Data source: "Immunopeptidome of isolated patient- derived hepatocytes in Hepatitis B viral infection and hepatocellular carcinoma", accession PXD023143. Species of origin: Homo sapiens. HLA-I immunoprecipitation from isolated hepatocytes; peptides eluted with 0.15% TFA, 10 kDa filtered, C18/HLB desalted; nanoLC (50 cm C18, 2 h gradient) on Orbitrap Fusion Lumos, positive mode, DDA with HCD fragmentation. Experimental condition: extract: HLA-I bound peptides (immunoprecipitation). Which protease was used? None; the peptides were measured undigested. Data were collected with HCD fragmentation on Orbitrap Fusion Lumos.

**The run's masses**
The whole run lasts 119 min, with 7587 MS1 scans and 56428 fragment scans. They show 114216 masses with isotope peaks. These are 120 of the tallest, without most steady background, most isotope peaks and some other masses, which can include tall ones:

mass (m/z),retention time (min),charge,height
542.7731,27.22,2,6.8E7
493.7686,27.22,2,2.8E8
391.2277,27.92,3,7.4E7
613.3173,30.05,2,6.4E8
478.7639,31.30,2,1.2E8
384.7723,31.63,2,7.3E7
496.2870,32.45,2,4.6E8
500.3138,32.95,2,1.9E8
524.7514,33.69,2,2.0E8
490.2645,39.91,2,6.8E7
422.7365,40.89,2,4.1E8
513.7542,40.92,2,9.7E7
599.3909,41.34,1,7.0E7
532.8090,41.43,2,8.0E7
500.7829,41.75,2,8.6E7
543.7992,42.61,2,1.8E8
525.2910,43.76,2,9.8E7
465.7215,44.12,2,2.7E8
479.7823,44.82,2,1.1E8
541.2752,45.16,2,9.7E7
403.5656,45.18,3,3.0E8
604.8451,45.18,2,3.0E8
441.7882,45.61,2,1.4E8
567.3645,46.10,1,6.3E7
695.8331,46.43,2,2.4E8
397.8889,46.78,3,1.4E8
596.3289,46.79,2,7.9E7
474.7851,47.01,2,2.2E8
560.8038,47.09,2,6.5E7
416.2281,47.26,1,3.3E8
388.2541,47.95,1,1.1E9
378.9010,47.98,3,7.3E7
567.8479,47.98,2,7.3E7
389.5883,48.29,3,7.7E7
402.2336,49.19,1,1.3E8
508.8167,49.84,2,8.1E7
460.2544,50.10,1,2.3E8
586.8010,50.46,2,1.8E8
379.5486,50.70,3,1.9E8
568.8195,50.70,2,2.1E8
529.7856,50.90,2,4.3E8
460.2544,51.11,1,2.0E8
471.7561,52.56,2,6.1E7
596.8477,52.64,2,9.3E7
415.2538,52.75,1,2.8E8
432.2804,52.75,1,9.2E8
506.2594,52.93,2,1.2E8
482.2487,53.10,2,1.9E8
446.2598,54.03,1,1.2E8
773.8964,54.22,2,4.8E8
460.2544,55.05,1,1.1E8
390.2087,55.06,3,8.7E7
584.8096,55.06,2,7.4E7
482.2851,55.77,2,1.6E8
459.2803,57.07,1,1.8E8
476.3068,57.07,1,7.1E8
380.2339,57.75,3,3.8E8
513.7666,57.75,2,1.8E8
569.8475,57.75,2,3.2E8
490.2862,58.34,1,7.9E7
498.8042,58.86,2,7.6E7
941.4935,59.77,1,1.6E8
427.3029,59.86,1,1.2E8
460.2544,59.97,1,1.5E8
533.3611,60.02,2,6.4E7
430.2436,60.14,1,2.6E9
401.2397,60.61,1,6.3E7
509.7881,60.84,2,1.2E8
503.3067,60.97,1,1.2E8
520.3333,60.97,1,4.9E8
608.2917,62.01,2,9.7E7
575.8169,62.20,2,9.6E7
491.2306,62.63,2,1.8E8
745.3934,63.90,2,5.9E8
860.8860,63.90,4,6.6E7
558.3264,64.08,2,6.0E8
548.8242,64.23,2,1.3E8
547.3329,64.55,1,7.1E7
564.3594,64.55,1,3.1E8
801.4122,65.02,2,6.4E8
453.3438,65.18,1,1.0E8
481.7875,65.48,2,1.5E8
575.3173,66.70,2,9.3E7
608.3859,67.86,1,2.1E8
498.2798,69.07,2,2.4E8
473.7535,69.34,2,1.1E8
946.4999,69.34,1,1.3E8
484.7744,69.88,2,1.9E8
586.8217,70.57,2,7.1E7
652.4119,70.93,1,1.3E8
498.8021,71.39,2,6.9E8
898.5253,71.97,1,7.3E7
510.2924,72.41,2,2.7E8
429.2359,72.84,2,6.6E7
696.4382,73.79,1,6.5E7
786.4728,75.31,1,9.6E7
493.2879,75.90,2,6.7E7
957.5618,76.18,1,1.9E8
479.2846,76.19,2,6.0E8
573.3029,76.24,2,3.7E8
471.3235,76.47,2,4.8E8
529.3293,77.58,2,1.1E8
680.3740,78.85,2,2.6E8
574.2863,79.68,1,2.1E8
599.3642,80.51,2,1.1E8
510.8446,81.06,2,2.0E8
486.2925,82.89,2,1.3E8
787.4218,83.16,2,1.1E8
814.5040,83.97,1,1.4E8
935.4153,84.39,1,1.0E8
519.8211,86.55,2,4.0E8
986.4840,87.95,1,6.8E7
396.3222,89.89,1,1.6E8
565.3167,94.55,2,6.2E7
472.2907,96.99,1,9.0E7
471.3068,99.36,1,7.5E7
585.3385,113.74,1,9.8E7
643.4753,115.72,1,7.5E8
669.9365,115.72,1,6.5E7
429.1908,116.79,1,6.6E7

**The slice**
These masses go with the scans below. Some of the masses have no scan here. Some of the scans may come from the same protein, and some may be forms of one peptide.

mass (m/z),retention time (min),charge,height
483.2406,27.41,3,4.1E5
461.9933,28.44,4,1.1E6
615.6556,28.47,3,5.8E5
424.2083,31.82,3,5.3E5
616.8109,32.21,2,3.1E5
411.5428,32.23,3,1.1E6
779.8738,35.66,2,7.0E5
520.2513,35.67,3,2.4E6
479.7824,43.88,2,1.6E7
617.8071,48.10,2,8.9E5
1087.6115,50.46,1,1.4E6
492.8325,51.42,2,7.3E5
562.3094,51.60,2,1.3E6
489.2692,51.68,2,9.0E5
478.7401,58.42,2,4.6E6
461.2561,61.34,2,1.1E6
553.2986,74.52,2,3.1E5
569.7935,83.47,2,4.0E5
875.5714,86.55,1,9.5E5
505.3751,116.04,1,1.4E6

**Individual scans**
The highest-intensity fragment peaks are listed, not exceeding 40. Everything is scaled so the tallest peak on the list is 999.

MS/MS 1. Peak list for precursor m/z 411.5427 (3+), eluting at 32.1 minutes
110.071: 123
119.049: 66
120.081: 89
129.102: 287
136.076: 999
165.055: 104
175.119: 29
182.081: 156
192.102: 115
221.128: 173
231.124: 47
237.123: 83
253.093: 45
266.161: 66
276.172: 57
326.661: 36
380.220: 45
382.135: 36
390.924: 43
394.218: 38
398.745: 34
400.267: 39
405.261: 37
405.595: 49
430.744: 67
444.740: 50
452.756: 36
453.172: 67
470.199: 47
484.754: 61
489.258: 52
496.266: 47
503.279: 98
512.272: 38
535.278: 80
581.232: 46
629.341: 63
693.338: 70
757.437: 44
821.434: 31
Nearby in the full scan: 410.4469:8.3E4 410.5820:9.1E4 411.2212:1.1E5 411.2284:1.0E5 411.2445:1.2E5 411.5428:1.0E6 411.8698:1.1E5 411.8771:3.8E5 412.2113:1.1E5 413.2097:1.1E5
First choice: YTFKHKM[+15.9949]VY, probability 99%
Assigned peaks: 136.076 [imm. Y]; 182.081 [y1]; 110.071 [imm. H]; 503.279 [y8-CH4SO^2+]; 120.081 [imm. F]; 237.123 [a2]; 535.278 [y8^2+]; 693.338 [y5]; 266.161 [int(KH)]; 629.341 [y5-CH4SO]; 484.754 [y7^2+]; 276.172 [int(FK)]; 757.437 [y6-CH4SO]; 394.218 [b6-H2O^2+]; 452.756 [y7-CH4SO^2+]; 821.434 [y6]

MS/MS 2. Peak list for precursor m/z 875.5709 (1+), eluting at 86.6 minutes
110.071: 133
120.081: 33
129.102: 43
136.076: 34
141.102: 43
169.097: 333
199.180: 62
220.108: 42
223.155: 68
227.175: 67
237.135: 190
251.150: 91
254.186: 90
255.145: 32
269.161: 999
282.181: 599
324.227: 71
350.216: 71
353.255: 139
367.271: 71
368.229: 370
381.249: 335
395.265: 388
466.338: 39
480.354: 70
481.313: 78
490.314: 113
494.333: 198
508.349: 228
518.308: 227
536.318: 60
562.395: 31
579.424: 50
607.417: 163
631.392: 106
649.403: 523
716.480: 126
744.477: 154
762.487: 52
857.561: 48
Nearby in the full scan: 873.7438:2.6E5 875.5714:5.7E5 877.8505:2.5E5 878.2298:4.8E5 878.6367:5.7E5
First choice: LLPAIVHI, probability 99%
Assigned peaks: 269.161 [y2]; 282.181 [int(LPA)]; 649.403 [y6]; 395.265 [b4]; 368.229 [y3]; 381.249 [int(PAIV)]; 169.097 [int(PA)]; 508.349 [b5]; 518.308 [int(PAIVH)]; 237.135 [int(VH)]; 607.417 [b6]; 744.477 [b7]; 110.071 [imm. H]; 716.480 [a7]; 251.150 [y2-H2O]; 481.313 [y4]; 324.227 [b3]; 367.271 [a4]; 350.216 [y3-H2O]; 480.354 [a5]; 227.175 [b2]; 199.180 [a2]; 762.487 [y7]; 579.424 [a6]; 857.561 [precursor-H2O]; 141.102 [int(PA-CO)]

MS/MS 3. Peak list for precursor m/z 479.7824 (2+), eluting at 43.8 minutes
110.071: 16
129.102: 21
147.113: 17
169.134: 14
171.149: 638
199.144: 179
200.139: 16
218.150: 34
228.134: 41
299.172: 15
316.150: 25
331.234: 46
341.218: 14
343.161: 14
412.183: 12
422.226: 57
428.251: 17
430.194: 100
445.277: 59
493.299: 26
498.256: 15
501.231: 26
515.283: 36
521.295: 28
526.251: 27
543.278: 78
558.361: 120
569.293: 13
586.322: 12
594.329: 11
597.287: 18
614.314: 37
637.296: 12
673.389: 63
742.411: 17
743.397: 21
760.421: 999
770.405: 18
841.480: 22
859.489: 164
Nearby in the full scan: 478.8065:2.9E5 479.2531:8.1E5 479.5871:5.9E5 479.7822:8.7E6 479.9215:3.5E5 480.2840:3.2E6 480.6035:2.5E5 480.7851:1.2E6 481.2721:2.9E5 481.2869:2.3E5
First choice: VVSDINLAK, probability 99%
Assigned peaks: 760.421 [y7]; 171.149 [a2]; 199.144 [b2]; 859.489 [y8]; 558.361 [y5]; 430.194 [int(SDIN)]; 673.389 [y6]; 445.277 [y4]; 331.234 [y3]; 228.134 [int(IN)]; 218.150 [y2]; 316.150 [int(SDI)]; 841.480 [y8-H2O]; 129.102 [y1-H2O]; 743.397 [y7-NH3]; 428.251 [y4-NH3]; 147.113 [y1]; 742.411 [y7-H2O]; 200.139 [y2-H2O]; 299.172 [int(NLA)]; 341.218 [int(INL)]; 343.161 [int(DIN)]

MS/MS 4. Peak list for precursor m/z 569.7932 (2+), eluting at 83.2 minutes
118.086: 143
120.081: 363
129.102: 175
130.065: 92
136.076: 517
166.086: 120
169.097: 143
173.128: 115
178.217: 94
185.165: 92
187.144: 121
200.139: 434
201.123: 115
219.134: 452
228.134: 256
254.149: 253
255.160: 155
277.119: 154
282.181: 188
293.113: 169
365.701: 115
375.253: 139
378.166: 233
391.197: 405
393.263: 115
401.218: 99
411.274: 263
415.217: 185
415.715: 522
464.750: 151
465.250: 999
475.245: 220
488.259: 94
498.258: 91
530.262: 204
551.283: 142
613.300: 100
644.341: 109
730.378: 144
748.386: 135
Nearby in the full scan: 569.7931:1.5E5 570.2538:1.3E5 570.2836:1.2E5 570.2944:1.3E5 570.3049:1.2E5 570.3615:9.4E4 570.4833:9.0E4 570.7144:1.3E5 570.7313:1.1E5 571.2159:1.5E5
First choice: NLYPGVFETV, probability 99%
Assigned peaks: 136.076 [imm. Y]; 219.134 [y2]; 200.139 [a2]; 391.197 [b3]; 120.081 [imm. F]; 228.134 [b2]; 254.149 [int(PGV)]; 378.166 [int(FET)]; 530.262 [int(PGVFE)]; 730.378 [y7-H2O]; 118.086 [y1]; 748.386 [y7]; 201.123 [y2-H2O]; 644.341 [b6]; 401.218 [int(PGVF)]

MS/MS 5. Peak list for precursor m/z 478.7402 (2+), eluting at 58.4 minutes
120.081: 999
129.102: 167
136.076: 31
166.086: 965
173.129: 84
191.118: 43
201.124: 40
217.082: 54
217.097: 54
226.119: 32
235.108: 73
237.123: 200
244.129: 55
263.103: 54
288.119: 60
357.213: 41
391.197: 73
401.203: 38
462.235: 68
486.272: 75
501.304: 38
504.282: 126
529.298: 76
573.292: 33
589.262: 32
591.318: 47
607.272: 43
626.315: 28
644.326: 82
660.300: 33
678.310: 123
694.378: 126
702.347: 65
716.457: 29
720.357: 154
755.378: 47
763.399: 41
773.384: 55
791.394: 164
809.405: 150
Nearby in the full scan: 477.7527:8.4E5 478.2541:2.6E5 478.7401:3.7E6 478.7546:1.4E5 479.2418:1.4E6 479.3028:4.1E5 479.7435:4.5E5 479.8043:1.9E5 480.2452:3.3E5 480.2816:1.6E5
First choice: FDKISEAF, probability 99%
Assigned peaks: 120.081 [imm. F]; 166.086 [y1]; 237.123 [y2]; 791.394 [b7]; 720.357 [b6]; 809.405 [y7]; 694.378 [y6]; 504.282 [b4]; 173.129 [int(IS-CO)]; 486.272 [b4-H2O]; 235.108 [a2]; 391.197 [b3]; 702.347 [b6-H2O]; 288.119 [int(SEA)]; 773.384 [b7-H2O]; 244.129 [b4-NH3^2+]; 263.103 [b2]; 217.082 [int(SE)]; 591.318 [b5]; 763.399 [a7]; 357.213 [int(DKI)]; 201.124 [int(IS)]; 401.203 [int(ISEA)]

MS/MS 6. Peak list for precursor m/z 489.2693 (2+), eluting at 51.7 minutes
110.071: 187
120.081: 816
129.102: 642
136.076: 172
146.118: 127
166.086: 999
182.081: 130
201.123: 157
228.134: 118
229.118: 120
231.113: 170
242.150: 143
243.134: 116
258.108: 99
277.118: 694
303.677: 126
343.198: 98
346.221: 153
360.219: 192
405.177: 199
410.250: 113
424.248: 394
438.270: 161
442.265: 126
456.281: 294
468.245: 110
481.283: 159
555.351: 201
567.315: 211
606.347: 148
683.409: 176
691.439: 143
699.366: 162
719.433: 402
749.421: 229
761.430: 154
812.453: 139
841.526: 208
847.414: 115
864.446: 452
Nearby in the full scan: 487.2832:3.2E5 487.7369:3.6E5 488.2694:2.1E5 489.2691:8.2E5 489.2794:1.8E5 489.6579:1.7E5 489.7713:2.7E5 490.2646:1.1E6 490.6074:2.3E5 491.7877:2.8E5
First choice: IDKVVQEF, probability 99%
Assigned peaks: 166.086 [y1]; 120.081 [imm. F]; 277.118 [y2-H2O]; 864.446 [y7]; 456.281 [b4]; 749.421 [y6]; 555.351 [b5]; 405.177 [y3-H2O]; 683.409 [b6]; 438.270 [b4-H2O]; 201.123 [a2]; 812.453 [b7]; 442.265 [int(DKVV)]; 229.118 [b2]; 228.134 [int(VQ)]; 847.414 [y7-NH3]; 258.108 [int(QE)]; 343.198 [int(DKV)]

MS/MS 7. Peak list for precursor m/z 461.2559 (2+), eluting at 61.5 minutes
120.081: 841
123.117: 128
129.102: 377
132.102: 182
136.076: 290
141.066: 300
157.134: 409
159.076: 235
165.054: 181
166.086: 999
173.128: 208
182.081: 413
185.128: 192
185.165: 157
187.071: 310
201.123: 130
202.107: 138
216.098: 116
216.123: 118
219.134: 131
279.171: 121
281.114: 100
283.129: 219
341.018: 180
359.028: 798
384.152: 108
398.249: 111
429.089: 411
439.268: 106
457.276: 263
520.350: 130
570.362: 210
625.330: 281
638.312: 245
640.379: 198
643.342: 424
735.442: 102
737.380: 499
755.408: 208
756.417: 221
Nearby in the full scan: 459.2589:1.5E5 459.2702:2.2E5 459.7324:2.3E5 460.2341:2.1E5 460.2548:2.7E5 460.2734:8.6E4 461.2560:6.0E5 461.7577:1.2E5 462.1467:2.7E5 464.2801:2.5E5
First choice: ADSQKLLF, probability 65%; else ASQDKILF, probability 15%; else ALSKGGELF, probability 5%
The evidence is split between these peptides.
Assigned peaks under the best match: 166.086 [y1]; 120.081 [imm. F]; 643.342 [b6]; 187.071 [b2]; 625.330 [b6-H2O]; 457.276 [int(SQKL)]; 159.076 [a2]; 520.350 [y4]; 279.171 [y2]; 384.152 [b4-H2O]; 735.442 [y6]

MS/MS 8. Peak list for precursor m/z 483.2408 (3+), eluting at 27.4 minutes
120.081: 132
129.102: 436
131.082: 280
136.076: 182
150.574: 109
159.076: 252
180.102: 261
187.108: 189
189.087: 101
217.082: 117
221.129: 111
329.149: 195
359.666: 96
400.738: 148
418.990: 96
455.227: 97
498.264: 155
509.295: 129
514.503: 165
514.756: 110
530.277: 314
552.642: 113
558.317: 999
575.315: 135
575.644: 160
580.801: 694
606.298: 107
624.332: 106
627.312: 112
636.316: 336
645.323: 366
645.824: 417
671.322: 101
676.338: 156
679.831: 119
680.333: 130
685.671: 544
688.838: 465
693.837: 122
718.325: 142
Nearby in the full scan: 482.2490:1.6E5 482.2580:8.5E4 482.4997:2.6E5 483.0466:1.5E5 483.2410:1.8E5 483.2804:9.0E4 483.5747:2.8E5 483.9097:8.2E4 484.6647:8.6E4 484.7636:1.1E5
First choice: ASETGSDSKKKYF, probability 99%
Assigned peaks: 580.801 [y10^2+]; 688.838 [y12^2+]; 645.824 [y11^2+ M+1]; 645.323 [y11^2+]; 636.316 [y11-H2O^2+]; 530.277 [y9^2+]; 131.082 [a2]; 159.076 [b2]; 329.149 [y2]; 136.076 [imm. Y]; 400.738 [y6^2+]; 120.081 [imm. F]; 680.333 [y12-H2O^2+ M+1]; 679.831 [y12-H2O^2+]; 217.082 [int(SE)]; 189.087 [int(SE-CO)]

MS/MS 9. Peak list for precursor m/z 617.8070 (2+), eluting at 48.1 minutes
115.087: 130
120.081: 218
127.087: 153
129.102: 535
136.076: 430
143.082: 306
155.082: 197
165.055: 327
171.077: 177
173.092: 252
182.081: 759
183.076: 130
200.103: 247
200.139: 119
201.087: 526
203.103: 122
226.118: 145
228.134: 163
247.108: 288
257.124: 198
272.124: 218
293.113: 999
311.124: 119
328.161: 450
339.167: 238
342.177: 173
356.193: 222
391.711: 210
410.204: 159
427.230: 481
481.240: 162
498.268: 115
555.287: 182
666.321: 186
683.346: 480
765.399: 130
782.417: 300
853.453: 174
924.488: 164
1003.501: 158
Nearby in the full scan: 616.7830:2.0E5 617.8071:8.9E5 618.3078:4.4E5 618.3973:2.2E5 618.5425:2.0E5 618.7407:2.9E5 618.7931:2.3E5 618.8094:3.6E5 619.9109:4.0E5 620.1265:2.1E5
First choice: AQQVQQVAAEY, probability 99%
Assigned peaks: 293.113 [y2-H2O]; 182.081 [y1]; 201.087 [int(AE)]; 427.230 [b4]; 683.346 [b6]; 328.161 [b3]; 136.076 [imm. Y]; 143.082 [int(AA)]; 782.417 [b7]; 173.092 [int(AE-CO)]; 200.103 [b2]; 356.193 [int(QQV)]; 272.124 [int(AAE)]; 257.124 [int(QQ)]; 666.321 [b6-NH3]; 555.287 [b5]; 853.453 [b8]; 924.488 [b9]; 228.134 [int(QV)]; 410.204 [b4-NH3]; 115.087 [int(AA-CO)]; 183.076 [b2-NH3]; 200.139 [int(QV-CO)]; 311.124 [y2]

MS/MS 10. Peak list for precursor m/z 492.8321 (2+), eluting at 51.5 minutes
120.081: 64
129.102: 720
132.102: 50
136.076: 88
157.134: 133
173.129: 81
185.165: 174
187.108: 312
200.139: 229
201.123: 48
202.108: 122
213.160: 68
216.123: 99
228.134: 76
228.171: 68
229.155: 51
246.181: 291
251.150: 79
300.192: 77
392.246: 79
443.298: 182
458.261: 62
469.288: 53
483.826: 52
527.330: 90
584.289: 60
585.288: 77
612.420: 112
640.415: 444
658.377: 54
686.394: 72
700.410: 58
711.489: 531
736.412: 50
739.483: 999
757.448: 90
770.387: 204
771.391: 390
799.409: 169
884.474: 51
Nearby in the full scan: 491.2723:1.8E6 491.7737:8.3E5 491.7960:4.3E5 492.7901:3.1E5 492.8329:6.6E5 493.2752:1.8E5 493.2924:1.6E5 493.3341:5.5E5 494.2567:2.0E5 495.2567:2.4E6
First choice: RIISGLVKV, probability 90%
Assigned peaks: 739.483 [b7]; 711.489 [a7]; 640.415 [b6]; 246.181 [y2]; 612.420 [a6]; 527.330 [b5]; 228.171 [y2-H2O]; 483.826 [precursor-H2O^2+]; 229.155 [y2-NH3]

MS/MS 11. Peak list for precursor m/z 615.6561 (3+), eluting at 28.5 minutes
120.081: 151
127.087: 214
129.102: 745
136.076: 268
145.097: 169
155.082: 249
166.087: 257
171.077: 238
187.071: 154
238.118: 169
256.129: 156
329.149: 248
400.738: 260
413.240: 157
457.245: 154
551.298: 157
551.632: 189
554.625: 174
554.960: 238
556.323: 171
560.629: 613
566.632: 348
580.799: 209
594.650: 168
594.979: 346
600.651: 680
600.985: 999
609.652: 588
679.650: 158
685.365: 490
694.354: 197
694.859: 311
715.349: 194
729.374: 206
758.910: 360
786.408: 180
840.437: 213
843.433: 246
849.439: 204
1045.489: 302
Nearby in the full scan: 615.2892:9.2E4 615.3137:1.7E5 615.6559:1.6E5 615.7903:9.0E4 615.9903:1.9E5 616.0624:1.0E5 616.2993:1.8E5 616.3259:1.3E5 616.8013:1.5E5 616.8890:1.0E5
Against scan 8, the neutral mass is about 397.25 Da heavier. The peaks in common include that scan's y2, y6^2+ and y10^2+. Moved by the same mass: scan 8's b2 to 556.323 (b5 here).
First choice: LRQASETGSDSKKKYF, probability 99%
Assigned peaks: 609.652 [precursor-H2O^3+]; 685.365 [b6]; 758.910 [b14^2+]; 694.859 [b13^2+]; 1045.489 [b10]; 136.076 [imm. Y]; 400.738 [y6^2+]; 166.087 [y1]; 329.149 [y2]; 843.433 [b8]; 127.087 [b2-NH3^2+]; 840.437 [b15^2+]; 580.799 [y10^2+]; 715.349 [y13-H2O^2+]; 786.408 [b7]; 556.323 [b5]; 457.245 [y3]; 120.081 [imm. F]

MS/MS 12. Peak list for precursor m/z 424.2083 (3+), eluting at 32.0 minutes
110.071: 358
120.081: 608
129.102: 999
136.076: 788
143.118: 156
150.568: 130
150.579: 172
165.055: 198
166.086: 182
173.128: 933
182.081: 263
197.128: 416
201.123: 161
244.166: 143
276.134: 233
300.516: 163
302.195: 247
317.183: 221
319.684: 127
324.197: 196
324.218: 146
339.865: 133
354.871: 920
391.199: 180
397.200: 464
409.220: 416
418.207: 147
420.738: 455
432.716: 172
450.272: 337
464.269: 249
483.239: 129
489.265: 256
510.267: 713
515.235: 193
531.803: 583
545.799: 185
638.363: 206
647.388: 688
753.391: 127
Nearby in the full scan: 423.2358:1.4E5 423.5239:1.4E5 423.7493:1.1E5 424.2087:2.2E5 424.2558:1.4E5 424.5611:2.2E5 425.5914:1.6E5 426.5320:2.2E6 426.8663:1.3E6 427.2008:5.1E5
First choice: QLM[+15.9949]EDKTSRF, probability 99%
Assigned peaks: 510.267 [y4]; 120.081 [imm. F]; 409.220 [y3]; 317.183 [int(KTS)]; 638.363 [y5]; 515.235 [y8^2+]; 166.086 [y1]; 432.716 [y7-H2O^2+]; 418.207 [precursor-H2O^3+]; 483.239 [y8-CH4SO^2+]; 753.391 [y6]; 319.684 [y5^2+]

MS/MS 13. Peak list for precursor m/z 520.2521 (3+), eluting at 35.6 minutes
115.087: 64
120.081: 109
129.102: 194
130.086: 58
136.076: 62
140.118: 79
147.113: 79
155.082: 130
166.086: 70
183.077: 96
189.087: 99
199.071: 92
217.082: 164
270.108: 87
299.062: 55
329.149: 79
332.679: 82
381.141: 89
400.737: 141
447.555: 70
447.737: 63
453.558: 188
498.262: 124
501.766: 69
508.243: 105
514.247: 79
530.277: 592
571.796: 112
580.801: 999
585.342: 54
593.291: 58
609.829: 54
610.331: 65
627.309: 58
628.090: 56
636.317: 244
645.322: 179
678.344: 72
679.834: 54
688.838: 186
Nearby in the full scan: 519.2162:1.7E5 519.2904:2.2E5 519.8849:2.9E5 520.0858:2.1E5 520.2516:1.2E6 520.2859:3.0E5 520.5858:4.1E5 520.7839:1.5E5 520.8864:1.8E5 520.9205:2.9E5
Relative to scan 8, this peptide measures about 111.03 Da heavier. The peaks in common include scan 8's y2, y6^2+, y9^2+, y10^2+, y11^2+ and y12^2+. Moved by the same mass: scan 8's b2 to 270.108 (b3 here).
First choice: [-17.0265]-QASETGSDSKKKYF, probability 99%
Assigned peaks: 580.801 [y10^2+]; 530.277 [y9^2+]; 636.317 [y11-H2O^2+]; 688.838 [y12^2+]; 645.322 [y11^2+]; 217.082 [int(SE)]; 400.737 [y6^2+]; 155.082 [a2]; 571.796 [y10-H2O^2+]; 120.081 [imm. F]; 189.087 [int(SE-CO)]; 183.077 [b2]; 199.071 [int(SE-H2O)]; 381.141 [b4-H2O]; 270.108 [b3]; 514.247 [precursor-H2O^3+]; 329.149 [y2]; 166.086 [y1]; 501.766 [y8^2+]; 136.076 [imm. Y]; 585.342 [y4]; 679.834 [y12-H2O^2+]

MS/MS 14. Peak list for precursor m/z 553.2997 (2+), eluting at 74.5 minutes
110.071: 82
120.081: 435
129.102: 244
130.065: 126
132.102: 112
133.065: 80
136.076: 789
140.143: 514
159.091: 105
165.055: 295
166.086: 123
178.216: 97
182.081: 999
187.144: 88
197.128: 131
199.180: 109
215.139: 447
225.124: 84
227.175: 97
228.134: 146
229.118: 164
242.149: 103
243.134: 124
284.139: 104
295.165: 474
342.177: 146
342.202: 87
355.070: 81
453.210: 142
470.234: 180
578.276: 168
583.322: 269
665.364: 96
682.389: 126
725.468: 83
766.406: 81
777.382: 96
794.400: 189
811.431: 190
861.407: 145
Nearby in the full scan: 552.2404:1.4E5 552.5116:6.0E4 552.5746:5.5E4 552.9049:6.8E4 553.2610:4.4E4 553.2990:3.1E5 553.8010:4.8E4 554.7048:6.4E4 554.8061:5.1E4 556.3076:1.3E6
First choice: LQNNLVELY, probability 99%
Assigned peaks: 182.081 [y1]; 136.076 [imm. Y]; 295.165 [y2]; 215.139 [int(EL-CO)]; 583.322 [b5]; 811.431 [b7]; 794.400 [b7-NH3]; 470.234 [b4]; 229.118 [int(VE)]; 342.177 [int(NNL)]; 228.134 [int(NL)]; 453.210 [b4-NH3]; 682.389 [b6]; 243.134 [int(EL)]; 242.149 [b2]; 665.364 [b6-NH3]; 342.202 [int(LVE)]; 225.124 [b2-NH3]

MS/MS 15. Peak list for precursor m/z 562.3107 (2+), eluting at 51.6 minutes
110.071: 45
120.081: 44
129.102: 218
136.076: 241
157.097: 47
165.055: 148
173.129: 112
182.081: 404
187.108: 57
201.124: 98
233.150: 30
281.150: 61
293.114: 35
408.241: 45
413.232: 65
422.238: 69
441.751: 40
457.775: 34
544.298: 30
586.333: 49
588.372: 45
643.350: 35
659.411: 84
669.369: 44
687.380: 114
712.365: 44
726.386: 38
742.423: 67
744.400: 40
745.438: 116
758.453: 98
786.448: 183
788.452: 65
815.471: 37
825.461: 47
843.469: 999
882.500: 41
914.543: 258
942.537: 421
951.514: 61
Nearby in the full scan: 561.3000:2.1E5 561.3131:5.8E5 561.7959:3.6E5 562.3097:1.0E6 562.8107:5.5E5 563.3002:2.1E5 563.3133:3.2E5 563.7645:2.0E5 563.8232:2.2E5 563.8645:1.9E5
First choice: SQRTITVGVY, probability 99%
Assigned peaks: 843.469 [b8]; 942.537 [b9]; 182.081 [y1]; 914.543 [a9]; 136.076 [imm. Y]; 129.102 [int(VG-CO)]; 786.448 [b7]; 687.380 [b6]; 173.129 [int(TV-CO)]; 201.124 [int(TV)]; 758.453 [a7]; 422.238 [b8^2+]; 413.232 [b8-H2O^2+]; 281.150 [y2]; 586.333 [b5]; 157.097 [int(VG)]; 825.461 [b8-H2O]; 669.369 [b6-H2O]; 815.471 [a8]

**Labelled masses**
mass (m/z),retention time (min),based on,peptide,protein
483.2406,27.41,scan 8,ASETGSDSKKKYF,PCDH1
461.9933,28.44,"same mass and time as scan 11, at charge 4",LRQASETGSDSKKKYF,PCDH1
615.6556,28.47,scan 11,LRQASETGSDSKKKYF,PCDH1
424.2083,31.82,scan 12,QLM[+15.9949]EDKTSRF,ADH4
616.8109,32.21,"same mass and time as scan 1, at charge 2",YTFKHKM[+15.9949]VY,F8
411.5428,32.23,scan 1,YTFKHKM[+15.9949]VY,F8
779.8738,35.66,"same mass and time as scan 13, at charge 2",[-17.0265]-QASETGSDSKKKYF,PCDH1
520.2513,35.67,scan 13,[-17.0265]-QASETGSDSKKKYF,PCDH1
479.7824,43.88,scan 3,VVSDINLAK,ADH4
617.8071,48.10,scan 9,AQQVQQVAAEY,DDX5
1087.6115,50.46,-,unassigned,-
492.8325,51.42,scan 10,RIISGLVKV,FMO5
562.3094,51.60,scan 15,SQRTITVGVY,GADD45A
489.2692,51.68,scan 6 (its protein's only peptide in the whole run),IDKVVQEF,TUT7 (rests on one peptide)
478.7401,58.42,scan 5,FDKISEAF,ADH4
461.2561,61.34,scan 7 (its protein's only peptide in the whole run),ADSQKLLF (uncertain),"RAB17, if the peptide is right (rests on one peptide)"
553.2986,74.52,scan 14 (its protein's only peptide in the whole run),LQNNLVELY,WDR3 (rests on one peptide)
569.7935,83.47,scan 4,NLYPGVFETV,F8
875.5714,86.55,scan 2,LLPAIVHI,DDX5 (or a close relative)
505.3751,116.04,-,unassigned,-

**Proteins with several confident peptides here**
- Scans 1 and 4: 2 peptides of Coagulation factor VIII (F8, P00451). These scans cover residues 675-683 and 1996-2005 of its 2351 residues.
- Scans 2 and 9: 2 peptides of Probable ATP-dependent RNA helicase DDX5 (DDX5, P17844). These scans cover residues 149-156 and 180-190 of its 614 residues. 1 of the peptides could also come from a close relative.
- Scans 3, 5 and 12: 3 peptides of All-trans-retinol dehydrogenase [NAD(+)] ADH4 (ADH4, P08319). These scans cover residues 127-136, 157-165 and 358-365 of its 380 residues.
- Scans 8, 11 and 13: 3 peptides of Protocadherin-1 (PCDH1, Q08174). These scans cover residues 442-457 of its 1060 residues.